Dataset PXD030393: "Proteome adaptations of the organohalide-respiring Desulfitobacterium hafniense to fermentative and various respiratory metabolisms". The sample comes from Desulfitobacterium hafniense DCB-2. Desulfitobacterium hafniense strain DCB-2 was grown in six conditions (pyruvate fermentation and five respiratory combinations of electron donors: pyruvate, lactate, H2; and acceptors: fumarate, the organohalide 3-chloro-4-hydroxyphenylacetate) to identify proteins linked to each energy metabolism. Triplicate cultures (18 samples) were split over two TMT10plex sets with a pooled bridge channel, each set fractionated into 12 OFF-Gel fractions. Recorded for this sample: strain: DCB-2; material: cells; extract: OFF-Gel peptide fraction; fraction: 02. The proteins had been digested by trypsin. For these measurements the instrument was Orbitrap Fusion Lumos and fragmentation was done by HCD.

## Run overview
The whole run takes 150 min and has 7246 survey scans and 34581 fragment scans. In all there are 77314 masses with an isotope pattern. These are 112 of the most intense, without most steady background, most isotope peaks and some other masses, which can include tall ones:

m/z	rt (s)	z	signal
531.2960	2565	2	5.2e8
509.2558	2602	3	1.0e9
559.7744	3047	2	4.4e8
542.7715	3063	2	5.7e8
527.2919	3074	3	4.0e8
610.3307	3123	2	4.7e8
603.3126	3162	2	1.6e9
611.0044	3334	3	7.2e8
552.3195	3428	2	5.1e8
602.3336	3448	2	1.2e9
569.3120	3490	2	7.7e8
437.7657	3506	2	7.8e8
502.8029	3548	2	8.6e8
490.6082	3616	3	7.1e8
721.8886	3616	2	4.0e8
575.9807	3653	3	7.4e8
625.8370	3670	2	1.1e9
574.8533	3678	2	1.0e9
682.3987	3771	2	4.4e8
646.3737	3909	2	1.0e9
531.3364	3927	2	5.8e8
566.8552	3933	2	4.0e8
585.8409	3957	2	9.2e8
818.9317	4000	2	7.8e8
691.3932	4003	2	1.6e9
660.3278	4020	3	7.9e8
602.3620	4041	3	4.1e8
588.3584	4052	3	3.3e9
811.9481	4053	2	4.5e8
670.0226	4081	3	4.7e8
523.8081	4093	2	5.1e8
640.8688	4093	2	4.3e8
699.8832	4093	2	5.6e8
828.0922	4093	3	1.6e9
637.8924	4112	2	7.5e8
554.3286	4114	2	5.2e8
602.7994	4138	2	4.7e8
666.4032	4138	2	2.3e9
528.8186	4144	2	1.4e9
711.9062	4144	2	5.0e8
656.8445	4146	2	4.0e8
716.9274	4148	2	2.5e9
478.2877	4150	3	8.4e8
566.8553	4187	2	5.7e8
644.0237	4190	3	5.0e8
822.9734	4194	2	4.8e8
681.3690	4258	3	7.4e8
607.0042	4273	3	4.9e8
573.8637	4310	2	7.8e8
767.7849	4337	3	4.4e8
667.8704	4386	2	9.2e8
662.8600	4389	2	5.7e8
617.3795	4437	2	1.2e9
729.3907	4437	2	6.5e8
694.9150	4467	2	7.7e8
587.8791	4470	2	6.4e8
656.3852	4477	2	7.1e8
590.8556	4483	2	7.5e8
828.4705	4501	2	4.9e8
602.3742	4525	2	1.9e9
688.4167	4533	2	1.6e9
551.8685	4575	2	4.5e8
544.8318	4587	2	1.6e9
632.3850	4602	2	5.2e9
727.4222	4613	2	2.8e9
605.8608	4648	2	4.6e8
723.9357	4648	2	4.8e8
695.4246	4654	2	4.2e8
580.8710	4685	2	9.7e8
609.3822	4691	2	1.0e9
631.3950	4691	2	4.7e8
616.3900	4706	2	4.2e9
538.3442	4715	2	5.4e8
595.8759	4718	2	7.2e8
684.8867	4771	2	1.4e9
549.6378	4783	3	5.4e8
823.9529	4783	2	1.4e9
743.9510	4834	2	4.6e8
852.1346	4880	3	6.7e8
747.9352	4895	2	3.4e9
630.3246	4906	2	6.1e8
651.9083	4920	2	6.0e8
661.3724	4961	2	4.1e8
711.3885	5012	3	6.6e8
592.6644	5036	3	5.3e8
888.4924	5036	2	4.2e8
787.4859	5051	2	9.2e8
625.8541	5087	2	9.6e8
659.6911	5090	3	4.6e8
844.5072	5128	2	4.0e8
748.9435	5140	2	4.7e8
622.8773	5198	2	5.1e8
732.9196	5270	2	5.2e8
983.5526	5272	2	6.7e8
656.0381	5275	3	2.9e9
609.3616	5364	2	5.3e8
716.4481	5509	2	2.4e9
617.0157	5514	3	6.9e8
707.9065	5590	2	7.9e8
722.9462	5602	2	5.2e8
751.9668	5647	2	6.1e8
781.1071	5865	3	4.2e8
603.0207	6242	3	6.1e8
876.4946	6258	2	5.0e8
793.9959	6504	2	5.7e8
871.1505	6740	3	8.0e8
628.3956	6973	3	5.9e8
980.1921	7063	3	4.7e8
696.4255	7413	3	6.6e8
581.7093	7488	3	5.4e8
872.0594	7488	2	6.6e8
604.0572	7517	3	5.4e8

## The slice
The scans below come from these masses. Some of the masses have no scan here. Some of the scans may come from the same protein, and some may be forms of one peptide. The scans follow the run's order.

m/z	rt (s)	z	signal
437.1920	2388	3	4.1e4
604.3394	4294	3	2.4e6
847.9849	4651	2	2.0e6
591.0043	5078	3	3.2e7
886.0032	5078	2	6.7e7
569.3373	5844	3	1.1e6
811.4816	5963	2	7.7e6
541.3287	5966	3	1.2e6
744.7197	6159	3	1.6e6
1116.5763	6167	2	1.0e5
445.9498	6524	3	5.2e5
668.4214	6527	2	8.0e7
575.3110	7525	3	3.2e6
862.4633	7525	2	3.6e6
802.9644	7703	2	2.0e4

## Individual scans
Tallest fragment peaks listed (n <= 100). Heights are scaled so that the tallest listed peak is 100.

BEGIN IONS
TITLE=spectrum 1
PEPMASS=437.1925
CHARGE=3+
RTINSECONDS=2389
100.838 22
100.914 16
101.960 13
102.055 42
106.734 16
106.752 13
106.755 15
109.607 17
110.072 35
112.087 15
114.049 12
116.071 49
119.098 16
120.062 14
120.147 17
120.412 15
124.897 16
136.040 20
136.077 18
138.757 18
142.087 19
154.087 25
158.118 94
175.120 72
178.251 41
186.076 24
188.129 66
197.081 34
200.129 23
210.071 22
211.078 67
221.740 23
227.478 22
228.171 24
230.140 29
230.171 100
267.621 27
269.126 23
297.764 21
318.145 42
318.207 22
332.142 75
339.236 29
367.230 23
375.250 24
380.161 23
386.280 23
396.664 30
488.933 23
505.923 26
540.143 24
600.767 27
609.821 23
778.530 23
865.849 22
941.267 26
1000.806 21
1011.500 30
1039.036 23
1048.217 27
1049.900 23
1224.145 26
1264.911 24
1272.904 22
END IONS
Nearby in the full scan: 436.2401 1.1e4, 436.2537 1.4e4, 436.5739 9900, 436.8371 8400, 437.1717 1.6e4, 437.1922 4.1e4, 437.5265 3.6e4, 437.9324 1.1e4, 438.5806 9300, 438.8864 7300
Plausible peptides: not identified

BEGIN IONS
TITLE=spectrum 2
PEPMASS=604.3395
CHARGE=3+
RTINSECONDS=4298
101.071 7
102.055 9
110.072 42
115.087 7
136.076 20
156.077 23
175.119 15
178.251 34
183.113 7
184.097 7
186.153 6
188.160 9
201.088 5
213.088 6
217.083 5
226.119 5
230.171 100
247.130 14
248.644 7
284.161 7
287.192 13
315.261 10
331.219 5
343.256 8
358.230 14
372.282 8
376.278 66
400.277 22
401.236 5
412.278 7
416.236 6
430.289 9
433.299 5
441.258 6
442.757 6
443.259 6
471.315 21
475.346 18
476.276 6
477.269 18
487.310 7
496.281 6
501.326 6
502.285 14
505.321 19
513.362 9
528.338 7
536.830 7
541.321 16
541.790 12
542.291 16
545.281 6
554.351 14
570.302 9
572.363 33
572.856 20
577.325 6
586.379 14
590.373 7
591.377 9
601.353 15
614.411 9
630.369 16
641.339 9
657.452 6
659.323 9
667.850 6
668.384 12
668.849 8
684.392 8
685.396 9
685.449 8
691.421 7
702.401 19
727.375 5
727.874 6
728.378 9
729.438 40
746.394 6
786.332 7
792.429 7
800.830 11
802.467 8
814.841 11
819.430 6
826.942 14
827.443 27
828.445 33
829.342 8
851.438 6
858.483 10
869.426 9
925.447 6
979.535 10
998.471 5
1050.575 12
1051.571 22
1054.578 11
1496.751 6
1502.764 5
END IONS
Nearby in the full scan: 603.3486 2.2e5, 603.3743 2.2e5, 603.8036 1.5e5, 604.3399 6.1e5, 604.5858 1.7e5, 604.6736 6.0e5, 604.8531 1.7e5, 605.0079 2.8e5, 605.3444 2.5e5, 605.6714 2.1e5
Plausible peptides:
1. (+229.16)-GLITDEERYEK(+229.16): high
Identified fragments: 102.055 E immonium, 136.076 Y immonium, 230.171 intact tag, 287.192 b1, 372.282 a2, 376.278 y1, 400.277 b2, 477.269 y5^2+, 487.310 y2-H2O, 505.321 y2, 513.362 b3, 541.790 y6^2+, 542.291 y6^2+ M+1, 614.411 b4, 668.384 y3, 729.438 b5, 858.483 b6

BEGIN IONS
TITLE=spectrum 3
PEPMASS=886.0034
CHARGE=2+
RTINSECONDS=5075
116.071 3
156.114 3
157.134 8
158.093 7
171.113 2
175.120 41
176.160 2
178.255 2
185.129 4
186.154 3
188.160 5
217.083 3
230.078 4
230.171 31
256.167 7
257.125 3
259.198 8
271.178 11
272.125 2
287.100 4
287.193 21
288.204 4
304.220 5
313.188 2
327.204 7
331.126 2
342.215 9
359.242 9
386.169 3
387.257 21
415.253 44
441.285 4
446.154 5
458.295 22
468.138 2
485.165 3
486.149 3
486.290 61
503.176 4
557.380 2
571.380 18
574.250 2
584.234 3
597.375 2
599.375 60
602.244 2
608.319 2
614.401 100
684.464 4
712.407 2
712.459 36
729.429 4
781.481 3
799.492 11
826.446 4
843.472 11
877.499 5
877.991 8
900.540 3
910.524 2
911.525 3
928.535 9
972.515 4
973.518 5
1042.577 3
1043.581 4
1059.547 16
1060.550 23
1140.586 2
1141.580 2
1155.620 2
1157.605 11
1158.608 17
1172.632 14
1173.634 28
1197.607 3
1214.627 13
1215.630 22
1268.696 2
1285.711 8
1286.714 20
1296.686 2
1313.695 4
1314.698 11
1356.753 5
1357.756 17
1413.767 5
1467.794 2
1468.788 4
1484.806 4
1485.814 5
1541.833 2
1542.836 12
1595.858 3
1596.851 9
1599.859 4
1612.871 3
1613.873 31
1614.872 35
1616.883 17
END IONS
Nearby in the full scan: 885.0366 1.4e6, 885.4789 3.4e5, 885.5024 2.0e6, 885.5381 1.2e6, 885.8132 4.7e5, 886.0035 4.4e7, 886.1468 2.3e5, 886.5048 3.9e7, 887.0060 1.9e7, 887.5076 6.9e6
Plausible peptides:
1. (+229.16)-GQAIISENDGVVAIR: high
Identified fragments: 157.134 int(AI-CO), 158.093 y1-NH3, 171.113 int(VA), 175.120 y1, 185.129 int(AI), 217.083 int(SE), 230.078 int(ND), 230.171 intact tag, 256.167 int(GVV), 259.198 a1, 271.178 y2-NH3, 272.125 int(DGV), 287.100 int(NDG), 287.193 b1, 288.204 y2, 313.188 int(QAI), 327.204 int(GVVA), 331.126 int(SEN), 342.215 y3-NH3, 359.242 y3, 386.169 int(NDGV), 387.257 a2, 415.253 b2, 441.285 y4-NH3, 446.154 int(SEND), 458.295 a3, 486.290 b3, 557.380 y5, 571.380 a4, 597.375 y6-NH3, 599.375 b4, 614.401 y6, 684.464 a5, 712.407 y7-NH3, 712.459 b5, 729.429 y7, 781.481 b6-H2O, 799.492 b6, 826.446 y8-NH3, 843.472 y8, 900.540 a7, 910.524 b7-H2O, 911.525 b7-H2O M+1, 928.535 b7, 972.515 y9, 973.518 y9 M+1, 1042.577 b8, 1059.547 y10, 1140.586 b9-NH3, 1141.580 b9-NH3 M+1, 1157.605 b9, 1172.632 y11, 1197.607 b10-NH3, 1214.627 b10, 1268.696 y12-NH3, 1285.711 y12, 1313.695 b11, 1356.753 y13, 1467.794 y14-NH3, 1468.788 y14-NH3 M+1, 1484.806 y14, 1485.814 y14 M+1

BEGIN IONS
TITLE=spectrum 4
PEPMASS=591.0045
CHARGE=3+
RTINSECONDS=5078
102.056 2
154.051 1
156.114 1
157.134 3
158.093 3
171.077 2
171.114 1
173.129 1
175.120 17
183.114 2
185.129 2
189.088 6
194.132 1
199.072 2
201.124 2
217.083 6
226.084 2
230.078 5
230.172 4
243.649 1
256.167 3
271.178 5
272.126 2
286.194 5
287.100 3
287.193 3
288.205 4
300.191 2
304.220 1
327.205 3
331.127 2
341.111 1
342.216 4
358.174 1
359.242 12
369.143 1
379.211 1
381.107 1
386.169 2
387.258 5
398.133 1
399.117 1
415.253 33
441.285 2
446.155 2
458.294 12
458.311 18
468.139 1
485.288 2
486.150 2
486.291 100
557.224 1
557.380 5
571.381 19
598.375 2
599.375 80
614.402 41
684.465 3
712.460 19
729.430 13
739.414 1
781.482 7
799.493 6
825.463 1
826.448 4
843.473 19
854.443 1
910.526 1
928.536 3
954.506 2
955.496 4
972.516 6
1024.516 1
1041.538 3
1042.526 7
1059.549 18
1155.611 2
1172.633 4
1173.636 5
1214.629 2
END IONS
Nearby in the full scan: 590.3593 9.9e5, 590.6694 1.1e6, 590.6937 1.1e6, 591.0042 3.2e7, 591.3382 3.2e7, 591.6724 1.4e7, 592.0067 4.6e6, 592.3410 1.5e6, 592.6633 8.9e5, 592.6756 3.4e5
The same neutral mass as scan 3, at another charge and at about the same time. Recurring here: that scan's y3, y5, y6, y7, y8, y9, y10 and y11.
Plausible peptides:
1. (+229.16)-GQAIISENDGVVAIR: high
Identified fragments: 102.056 E immonium, 157.134 int(AI-CO), 158.093 y1-NH3, 171.114 int(VA), 173.129 int(IS-CO), 175.120 y1, 183.114 int(IS-H2O), 185.129 int(AI), 189.088 int(SE-CO), 199.072 int(SE-H2O), 201.124 int(IS), 217.083 int(SE), 230.078 int(ND), 230.172 intact tag, 256.167 int(GVV), 271.178 y2-NH3, 272.126 int(DGV), 287.100 int(NDG), 287.193 b1, 288.205 y2, 327.205 int(GVVA), 331.127 int(SEN), 342.216 y3-NH3, 359.242 y3, 386.169 int(NDGV), 387.258 a2, 415.253 b2, 441.285 y4-NH3, 446.155 int(SEND), 458.294 a3, 458.311 y4, 486.291 b3, 557.380 y5, 571.381 a4, 599.375 b4, 614.402 y6, 684.465 a5, 712.460 b5, 729.430 y7, 781.482 b6-H2O, 799.493 b6, 825.463 y8-H2O, 826.448 y8-NH3, 843.473 y8, 910.526 b7-H2O, 928.536 b7, 954.506 y9-H2O, 955.496 y9-NH3, 972.516 y9, 1041.538 y10-H2O, 1042.526 y10-NH3, 1059.549 y10, 1155.611 y11-NH3, 1172.633 y11, 1173.636 y11 M+1, 1214.629 b10

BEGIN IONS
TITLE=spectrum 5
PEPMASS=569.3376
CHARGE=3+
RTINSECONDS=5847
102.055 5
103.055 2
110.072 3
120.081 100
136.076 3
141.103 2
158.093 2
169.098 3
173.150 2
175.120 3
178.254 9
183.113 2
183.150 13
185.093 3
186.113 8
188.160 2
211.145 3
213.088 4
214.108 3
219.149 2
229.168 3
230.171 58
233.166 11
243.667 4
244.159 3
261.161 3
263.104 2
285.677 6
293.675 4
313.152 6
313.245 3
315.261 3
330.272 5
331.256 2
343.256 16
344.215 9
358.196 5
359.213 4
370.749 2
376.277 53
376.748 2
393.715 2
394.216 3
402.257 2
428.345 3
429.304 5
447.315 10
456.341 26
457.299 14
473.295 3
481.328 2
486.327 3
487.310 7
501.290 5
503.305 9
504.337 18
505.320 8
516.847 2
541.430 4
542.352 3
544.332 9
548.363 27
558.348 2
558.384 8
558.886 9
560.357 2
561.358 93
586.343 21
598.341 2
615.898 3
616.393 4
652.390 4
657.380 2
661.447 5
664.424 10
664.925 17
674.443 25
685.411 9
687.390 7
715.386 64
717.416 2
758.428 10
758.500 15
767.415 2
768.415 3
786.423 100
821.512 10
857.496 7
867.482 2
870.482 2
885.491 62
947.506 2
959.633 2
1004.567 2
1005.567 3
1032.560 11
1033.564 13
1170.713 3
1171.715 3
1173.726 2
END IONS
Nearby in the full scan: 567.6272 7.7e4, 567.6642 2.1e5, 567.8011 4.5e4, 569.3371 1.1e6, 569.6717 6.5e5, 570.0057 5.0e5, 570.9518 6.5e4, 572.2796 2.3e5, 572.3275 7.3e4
Plausible peptides:
1. (+229.16)-NIEEAVFLGQK(+229.16): high
Identified fragments: 102.055 E immonium, 120.081 F immonium, 230.171 intact tag, 233.166 int(FL-CO), 244.159 y2-NH3^2+, 261.161 int(FL), 344.215 b1, 376.277 y1, 429.304 a2, 457.299 b2, 486.327 y2-H2O, 487.310 y2-NH3, 504.337 y2, 544.332 y3-NH3, 558.348 a3, 561.358 y3, 586.343 b3, 674.443 y4, 687.390 a4, 715.386 b4, 758.428 a5, 768.415 b5-H2O, 786.423 b5, 821.512 y5, 857.496 a6, 867.482 b6-H2O, 885.491 b6, 1004.567 a7, 1005.567 a7 M+1, 1032.560 b7, 1033.564 b7 M+1

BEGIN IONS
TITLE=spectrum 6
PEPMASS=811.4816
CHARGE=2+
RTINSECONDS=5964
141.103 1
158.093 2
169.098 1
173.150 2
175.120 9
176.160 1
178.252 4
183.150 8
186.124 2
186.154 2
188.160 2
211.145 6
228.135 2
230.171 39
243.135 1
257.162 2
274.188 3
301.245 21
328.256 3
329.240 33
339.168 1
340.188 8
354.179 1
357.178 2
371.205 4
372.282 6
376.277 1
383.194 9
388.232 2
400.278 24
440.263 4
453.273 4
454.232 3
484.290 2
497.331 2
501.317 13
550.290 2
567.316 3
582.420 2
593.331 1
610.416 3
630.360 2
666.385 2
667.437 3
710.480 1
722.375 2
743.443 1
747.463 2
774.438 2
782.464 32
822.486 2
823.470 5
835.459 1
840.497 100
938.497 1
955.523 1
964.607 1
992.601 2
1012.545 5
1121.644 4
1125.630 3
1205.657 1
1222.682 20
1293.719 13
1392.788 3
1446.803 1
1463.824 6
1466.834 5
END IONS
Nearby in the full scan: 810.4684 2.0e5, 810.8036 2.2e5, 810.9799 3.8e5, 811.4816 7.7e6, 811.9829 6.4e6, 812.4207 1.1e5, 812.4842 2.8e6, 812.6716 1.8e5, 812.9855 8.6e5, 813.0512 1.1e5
Plausible peptides:
1. (+229.16)-VAPLGDPIELNVR: high
Identified fragments: 141.103 int(AP-CO), 158.093 y1-NH3, 169.098 int(AP), 175.120 y1, 183.150 int(PL-CO), 211.145 int(PL), 228.135 int(LN), 230.171 intact tag, 243.135 int(IE), 257.162 y2-NH3, 274.188 y2, 301.245 a1, 329.240 b1, 339.168 int(ELN-H2O), 340.188 int(PIE), 357.178 int(ELN), 371.205 y3-NH3, 372.282 a2, 383.194 int(PLGD), 388.232 y3, 400.278 b2, 453.273 int(PIEL), 484.290 y4-NH3, 497.331 b3, 501.317 y4, 567.316 int(PIELN), 582.420 a4, 593.331 int(PLGDPI), 610.416 b4, 630.360 y5, 666.385 int(PIELNV), 667.437 b5, 743.443 y6, 782.464 b6, 822.486 y7-H2O, 823.470 y7-NH3, 840.497 y7, 938.497 y8-NH3, 955.523 y8, 964.607 a8, 992.601 b8, 1012.545 y9, 1121.644 b9, 1125.630 y10, 1205.657 y11-NH3, 1222.682 y11, 1293.719 y12

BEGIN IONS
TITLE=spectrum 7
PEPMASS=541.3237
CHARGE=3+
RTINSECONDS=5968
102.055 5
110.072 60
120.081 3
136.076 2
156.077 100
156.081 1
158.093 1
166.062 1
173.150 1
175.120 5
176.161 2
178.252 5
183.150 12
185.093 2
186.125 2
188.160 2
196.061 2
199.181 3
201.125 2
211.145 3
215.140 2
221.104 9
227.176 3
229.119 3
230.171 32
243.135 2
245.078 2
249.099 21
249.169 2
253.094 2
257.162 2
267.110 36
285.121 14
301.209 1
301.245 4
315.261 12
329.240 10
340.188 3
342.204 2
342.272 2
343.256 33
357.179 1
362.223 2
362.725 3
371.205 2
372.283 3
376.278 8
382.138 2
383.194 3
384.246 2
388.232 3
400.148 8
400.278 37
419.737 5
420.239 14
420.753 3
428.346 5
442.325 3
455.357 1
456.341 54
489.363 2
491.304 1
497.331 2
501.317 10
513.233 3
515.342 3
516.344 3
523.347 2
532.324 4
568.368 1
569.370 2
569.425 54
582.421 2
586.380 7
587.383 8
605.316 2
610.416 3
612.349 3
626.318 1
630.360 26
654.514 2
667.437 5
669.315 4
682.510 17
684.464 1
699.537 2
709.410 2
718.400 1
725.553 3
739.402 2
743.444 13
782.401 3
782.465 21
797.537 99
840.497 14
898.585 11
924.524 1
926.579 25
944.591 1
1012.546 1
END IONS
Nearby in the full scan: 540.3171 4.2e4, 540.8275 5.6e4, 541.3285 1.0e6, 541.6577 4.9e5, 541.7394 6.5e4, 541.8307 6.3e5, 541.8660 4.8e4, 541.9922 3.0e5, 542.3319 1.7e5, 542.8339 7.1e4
Same neutral mass as scan 6, in a different charge state and at about the same time. Recurring here: that scan's b6, y1, y3, y4, y5, y6, y7 and y9.
Plausible peptides:
1. (+229.16)-VAPLGDPIELNVR: high
Identified fragments: 102.055 E immonium, 158.093 y1-NH3, 175.120 y1, 230.171 intact tag, 257.162 y2-NH3, 301.245 a1, 329.240 b1, 371.205 y3-NH3, 372.283 a2, 388.232 y3, 400.278 b2, 420.753 y7^2+, 497.331 b3, 501.317 y4, 582.421 a4, 610.416 b4, 612.349 y5-H2O, 630.360 y5, 667.437 b5, 743.444 y6, 782.465 b6, 840.497 y7, 1012.546 y9

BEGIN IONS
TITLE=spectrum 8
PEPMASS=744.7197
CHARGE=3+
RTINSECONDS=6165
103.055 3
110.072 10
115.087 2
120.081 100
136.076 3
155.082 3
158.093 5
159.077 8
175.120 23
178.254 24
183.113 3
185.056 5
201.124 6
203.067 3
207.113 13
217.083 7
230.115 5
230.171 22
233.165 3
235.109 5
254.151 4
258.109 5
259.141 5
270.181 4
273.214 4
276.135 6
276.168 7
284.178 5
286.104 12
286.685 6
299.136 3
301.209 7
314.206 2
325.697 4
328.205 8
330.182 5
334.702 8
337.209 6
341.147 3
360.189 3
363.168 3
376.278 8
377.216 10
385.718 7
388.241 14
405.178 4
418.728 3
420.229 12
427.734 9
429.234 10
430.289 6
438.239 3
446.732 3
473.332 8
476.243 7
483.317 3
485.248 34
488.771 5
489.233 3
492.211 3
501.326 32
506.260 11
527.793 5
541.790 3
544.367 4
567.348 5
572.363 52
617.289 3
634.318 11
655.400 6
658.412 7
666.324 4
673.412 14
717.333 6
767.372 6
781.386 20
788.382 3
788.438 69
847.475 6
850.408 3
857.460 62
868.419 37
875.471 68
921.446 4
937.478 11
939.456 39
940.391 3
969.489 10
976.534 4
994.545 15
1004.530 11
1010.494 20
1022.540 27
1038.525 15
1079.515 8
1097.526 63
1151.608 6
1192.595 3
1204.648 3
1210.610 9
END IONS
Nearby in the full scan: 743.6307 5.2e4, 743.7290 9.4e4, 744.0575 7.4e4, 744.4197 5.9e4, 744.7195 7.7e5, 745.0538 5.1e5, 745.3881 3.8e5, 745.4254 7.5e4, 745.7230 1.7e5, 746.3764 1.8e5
Plausible peptides:
1. (+229.16)-ASLATDSFLSAASFQETTR: high
Identified fragments: 120.081 F immonium, 158.093 y1-NH3, 159.077 int(SA), 175.120 y1, 183.113 int(SL-H2O), 185.056 int(DS-H2O), 201.124 int(SL), 203.067 int(DS), 207.113 int(SF-CO), 217.083 int(TD), 230.115 int(SAA), 230.171 intact tag, 235.109 int(SF), 258.109 int(QE), 259.141 y2-NH3, 273.214 a1, 276.135 int(FQ), 276.168 y2, 301.209 b1, 360.189 y3-NH3, 363.168 int(SFQ), 377.216 y3, 388.241 b2, 405.178 int(FQE), 473.332 a3, 483.317 b3-H2O, 489.233 y4-NH3, 492.211 int(SFQE), 501.326 b3, 506.260 y4, 544.367 a4, 572.363 b4, 617.289 y5-NH3, 634.318 y5, 655.400 b5-H2O, 673.412 b5, 781.386 y6, 788.438 b6, 847.475 a7, 850.408 y7-H2O, 857.460 b7-H2O, 868.419 y7, 875.471 b7, 921.446 y8-H2O, 939.456 y8, 994.545 a8, 1004.530 b8-H2O, 1010.494 y9, 1022.540 b8, 1079.515 y10-H2O, 1097.526 y10, 1192.595 y11-H2O, 1204.648 b10-H2O, 1210.610 y11

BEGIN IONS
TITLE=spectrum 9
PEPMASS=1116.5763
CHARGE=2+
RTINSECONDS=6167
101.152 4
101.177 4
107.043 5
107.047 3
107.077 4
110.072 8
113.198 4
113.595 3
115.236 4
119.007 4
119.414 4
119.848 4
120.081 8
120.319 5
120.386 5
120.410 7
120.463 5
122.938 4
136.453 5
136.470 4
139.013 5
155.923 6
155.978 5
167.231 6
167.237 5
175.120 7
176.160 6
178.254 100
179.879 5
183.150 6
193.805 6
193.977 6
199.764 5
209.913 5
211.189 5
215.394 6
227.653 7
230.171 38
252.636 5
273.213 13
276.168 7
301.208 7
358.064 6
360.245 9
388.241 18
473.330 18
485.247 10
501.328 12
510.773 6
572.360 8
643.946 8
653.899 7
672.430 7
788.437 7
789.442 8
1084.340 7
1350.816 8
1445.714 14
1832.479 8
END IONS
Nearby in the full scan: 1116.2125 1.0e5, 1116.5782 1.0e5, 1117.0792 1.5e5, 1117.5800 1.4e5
Same neutral mass as scan 8, in a different charge state and at about the same time. Recurring here: that scan's b1, b2, b3, b4, b6, y1 and y2.
Plausible peptides:
1. (+229.16)-ASLATDSFLSAASFQETTR: fairly high
Identified fragments: 120.081 F immonium, 175.120 y1, 230.171 intact tag, 273.213 a1, 276.168 y2, 301.208 b1, 360.245 a2, 388.241 b2, 473.330 a3, 501.328 b3, 572.360 b4, 788.437 b6

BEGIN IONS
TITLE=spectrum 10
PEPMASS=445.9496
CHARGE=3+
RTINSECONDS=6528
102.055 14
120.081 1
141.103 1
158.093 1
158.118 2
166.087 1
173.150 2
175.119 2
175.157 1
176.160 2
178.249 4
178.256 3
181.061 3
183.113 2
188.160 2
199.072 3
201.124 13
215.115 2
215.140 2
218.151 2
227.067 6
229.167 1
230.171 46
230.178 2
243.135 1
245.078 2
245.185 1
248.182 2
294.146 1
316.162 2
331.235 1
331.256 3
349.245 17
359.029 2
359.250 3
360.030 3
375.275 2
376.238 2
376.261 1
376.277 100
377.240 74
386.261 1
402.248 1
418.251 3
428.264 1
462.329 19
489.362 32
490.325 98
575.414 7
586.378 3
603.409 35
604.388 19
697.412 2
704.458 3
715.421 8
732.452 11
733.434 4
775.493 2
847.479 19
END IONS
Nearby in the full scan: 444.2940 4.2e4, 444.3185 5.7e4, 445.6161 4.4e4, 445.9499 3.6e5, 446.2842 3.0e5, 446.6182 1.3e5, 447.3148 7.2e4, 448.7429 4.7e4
Plausible peptides:
1. (+229.16)-FLLEDLK(+229.16): high
Identified fragments: 102.055 E immonium, 120.081 F immonium, 215.140 int(LE-CO), 227.067 int(ED-H2O), 230.171 intact tag, 243.135 int(LE), 245.078 int(ED), 245.185 y2^2+, 349.245 a1, 359.250 y1-NH3, 376.277 y1, 377.240 b1, 462.329 a2, 489.362 y2, 490.325 b2, 575.414 a3, 586.378 y3-H2O, 603.409 b3, 604.388 y3, 704.458 a4, 715.421 y4-H2O, 732.452 b4, 733.434 y4, 847.479 b5

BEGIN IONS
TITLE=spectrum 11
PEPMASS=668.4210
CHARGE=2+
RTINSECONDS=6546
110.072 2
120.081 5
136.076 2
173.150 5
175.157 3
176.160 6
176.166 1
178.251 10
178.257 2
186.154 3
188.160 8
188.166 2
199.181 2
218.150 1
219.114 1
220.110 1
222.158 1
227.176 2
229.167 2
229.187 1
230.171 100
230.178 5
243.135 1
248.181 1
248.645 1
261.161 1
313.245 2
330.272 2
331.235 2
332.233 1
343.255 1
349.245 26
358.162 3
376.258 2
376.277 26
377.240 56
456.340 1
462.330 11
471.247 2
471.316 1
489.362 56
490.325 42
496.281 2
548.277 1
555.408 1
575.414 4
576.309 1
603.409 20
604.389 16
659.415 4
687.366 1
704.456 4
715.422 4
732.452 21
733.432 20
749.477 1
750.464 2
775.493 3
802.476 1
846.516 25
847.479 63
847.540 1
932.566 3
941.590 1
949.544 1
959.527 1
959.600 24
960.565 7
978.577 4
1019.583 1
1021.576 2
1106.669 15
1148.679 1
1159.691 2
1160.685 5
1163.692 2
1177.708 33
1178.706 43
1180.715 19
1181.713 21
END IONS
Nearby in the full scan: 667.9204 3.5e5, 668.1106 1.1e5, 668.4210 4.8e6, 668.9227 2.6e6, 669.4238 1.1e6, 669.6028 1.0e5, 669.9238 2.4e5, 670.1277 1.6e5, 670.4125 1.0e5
The same neutral mass as scan 10, in a different charge state and at about the same time. Recurring here: that scan's b2, b3, b4, b5, y1, y2, y3 and y4.
Plausible peptides:
1. (+229.16)-FLLEDLK(+229.16): high
Identified fragments: 120.081 F immonium, 199.181 int(LL-CO), 227.176 int(LL), 230.171 intact tag, 243.135 int(LE), 349.245 a1, 358.162 int(LED), 376.277 y1, 377.240 b1, 462.330 a2, 471.247 int(LLED), 489.362 y2, 490.325 b2, 575.414 a3, 603.409 b3, 604.389 y3, 659.415 p-H2O^2+, 704.456 a4, 715.422 y4-H2O, 732.452 b4, 733.432 y4, 846.516 y5, 847.479 b5, 932.566 a6, 941.590 y6-H2O, 959.600 y6, 960.565 b6

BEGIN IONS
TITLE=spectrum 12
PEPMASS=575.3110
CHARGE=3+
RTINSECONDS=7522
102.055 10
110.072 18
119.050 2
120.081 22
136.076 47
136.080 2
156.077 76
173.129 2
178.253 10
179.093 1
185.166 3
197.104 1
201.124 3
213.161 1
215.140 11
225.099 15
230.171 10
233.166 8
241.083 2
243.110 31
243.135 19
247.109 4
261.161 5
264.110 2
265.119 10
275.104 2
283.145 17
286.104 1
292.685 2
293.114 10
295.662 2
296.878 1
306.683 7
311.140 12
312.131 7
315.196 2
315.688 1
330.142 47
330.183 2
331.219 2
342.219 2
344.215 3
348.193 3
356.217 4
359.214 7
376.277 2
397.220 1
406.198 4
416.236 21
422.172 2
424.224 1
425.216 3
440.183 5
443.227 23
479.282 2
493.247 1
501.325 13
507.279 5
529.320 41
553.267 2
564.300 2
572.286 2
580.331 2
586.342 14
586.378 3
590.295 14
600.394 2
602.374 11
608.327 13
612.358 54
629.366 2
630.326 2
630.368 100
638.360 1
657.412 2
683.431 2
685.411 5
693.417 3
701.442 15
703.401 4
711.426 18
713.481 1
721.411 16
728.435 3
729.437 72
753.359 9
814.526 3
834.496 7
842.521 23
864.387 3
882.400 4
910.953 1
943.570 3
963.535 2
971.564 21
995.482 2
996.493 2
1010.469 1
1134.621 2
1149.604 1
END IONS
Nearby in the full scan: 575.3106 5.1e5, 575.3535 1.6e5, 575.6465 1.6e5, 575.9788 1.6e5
Plausible peptides:
1. (+229.16)-EGLTVLEYFISSH: high
Identified fragments: 102.055 E immonium, 110.072 H immonium, 120.081 F immonium, 136.076 Y immonium, 156.077 y1, 173.129 int(TV-CO), 185.166 int(VL-CO), 201.124 int(TV), 213.161 int(VL), 215.140 int(LT), 225.099 y2-H2O, 230.171 intact tag, 233.166 int(FI-CO), 243.110 y2, 243.135 int(LE), 261.161 int(FI), 265.119 int(EY-CO), 275.104 int(EY-H2O), 283.145 int(YF-CO), 293.114 int(EY), 311.140 int(YF), 312.131 y3-H2O, 330.142 y3, 330.183 int(FIS-H2O), 331.219 a1, 348.193 int(FIS), 359.214 b1, 406.198 int(LEY), 416.236 b2, 422.172 int(EYF-H2O), 424.224 int(YFI), 425.216 y4-H2O, 440.183 int(EYF), 443.227 y4, 501.325 a3, 529.320 b3, 553.267 int(LEYF), 572.286 y5-H2O, 590.295 y5, 602.374 a4, 612.358 b4-H2O, 630.368 b4, 701.442 a5, 711.426 b5-H2O, 729.437 b5, 753.359 y6, 814.526 a6, 842.521 b6, 864.387 y7-H2O, 882.400 y7, 943.570 a7, 971.564 b7, 995.482 y8, 996.493 y8 M+1, 1134.621 b8

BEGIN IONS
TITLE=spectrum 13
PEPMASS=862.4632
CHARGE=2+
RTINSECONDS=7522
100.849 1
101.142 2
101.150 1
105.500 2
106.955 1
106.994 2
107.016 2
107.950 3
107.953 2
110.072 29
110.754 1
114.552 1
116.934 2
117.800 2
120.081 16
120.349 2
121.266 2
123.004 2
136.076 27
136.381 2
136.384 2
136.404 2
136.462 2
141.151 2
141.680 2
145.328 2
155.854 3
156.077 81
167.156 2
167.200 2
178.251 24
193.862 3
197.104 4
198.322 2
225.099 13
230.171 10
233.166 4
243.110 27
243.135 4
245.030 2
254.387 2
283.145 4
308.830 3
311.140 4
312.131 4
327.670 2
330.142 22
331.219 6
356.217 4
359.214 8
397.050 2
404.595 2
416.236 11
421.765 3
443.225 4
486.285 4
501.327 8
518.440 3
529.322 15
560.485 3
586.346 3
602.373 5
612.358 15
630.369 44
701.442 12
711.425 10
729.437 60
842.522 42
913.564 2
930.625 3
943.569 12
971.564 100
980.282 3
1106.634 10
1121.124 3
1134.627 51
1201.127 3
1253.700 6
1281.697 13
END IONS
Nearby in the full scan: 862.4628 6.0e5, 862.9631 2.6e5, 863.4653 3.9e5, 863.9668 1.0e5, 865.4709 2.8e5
The same neutral mass as scan 12, in a different charge state and at about the same time. Shared peaks include scan 12's b5, b6, b7, b8, y1, y2, y3 and y4.
Plausible peptides:
1. (+229.16)-EGLTVLEYFISSH: high
Identified fragments: 110.072 H immonium, 120.081 F immonium, 136.076 Y immonium, 156.077 y1, 225.099 y2-H2O, 230.171 intact tag, 243.110 y2, 243.135 int(LE), 283.145 int(YF-CO), 311.140 int(YF), 312.131 y3-H2O, 330.142 y3, 331.219 a1, 359.214 b1, 416.236 b2, 443.225 y4, 501.327 a3, 529.322 b3, 602.373 a4, 612.358 b4-H2O, 630.369 b4, 701.442 a5, 711.425 b5-H2O, 729.437 b5, 842.522 b6, 943.569 a7, 971.564 b7, 1106.634 a8, 1134.627 b8, 1253.700 a9, 1281.697 b9

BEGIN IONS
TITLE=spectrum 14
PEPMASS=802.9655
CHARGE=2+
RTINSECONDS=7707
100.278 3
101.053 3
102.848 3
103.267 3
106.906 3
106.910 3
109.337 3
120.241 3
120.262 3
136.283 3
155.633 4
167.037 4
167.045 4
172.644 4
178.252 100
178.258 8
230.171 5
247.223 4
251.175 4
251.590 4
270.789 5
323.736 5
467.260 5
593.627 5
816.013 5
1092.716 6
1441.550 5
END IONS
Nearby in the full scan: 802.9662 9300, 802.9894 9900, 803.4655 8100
Plausible peptides: none found

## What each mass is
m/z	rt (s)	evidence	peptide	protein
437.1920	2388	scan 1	unknown	-
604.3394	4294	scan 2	(+229.16)-GLITDEERYEK(+229.16)	rpoC
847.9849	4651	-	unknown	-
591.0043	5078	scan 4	(+229.16)-GQAIISENDGVVAIR	rpoC
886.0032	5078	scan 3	(+229.16)-GQAIISENDGVVAIR	rpoC
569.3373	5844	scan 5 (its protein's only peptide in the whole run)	(+229.16)-NIEEAVFLGQK(+229.16)	ABC transporter related (B8FW71) (rests on one peptide)
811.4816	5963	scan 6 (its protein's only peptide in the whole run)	(+229.16)-VAPLGDPIELNVR	FeoA family protein (B8FQ17) (rests on one peptide)
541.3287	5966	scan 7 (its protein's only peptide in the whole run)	(+229.16)-VAPLGDPIELNVR	FeoA family protein (B8FQ17) (rests on one peptide)
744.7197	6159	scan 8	(+229.16)-ASLATDSFLSAASFQETTR	rpoC
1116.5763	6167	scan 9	(+229.16)-ASLATDSFLSAASFQETTR	rpoC
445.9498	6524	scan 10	(+229.16)-FLLEDLK(+229.16)	rpoC
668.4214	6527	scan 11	(+229.16)-FLLEDLK(+229.16)	rpoC
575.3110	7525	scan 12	(+229.16)-EGLTVLEYFISSH	rpoC
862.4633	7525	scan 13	(+229.16)-EGLTVLEYFISSH	rpoC
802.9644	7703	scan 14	unknown	-

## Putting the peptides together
- Scans 2, 3, 4, 8, 9, 10, 11, 12 and 13: 5 peptides of DNA-directed RNA polymerase subunit beta' (rpoC, Q250N9). These scans cover residues 652-662, 731-743, 809-815, 928-942 and 1086-1104 of its 1161 residues.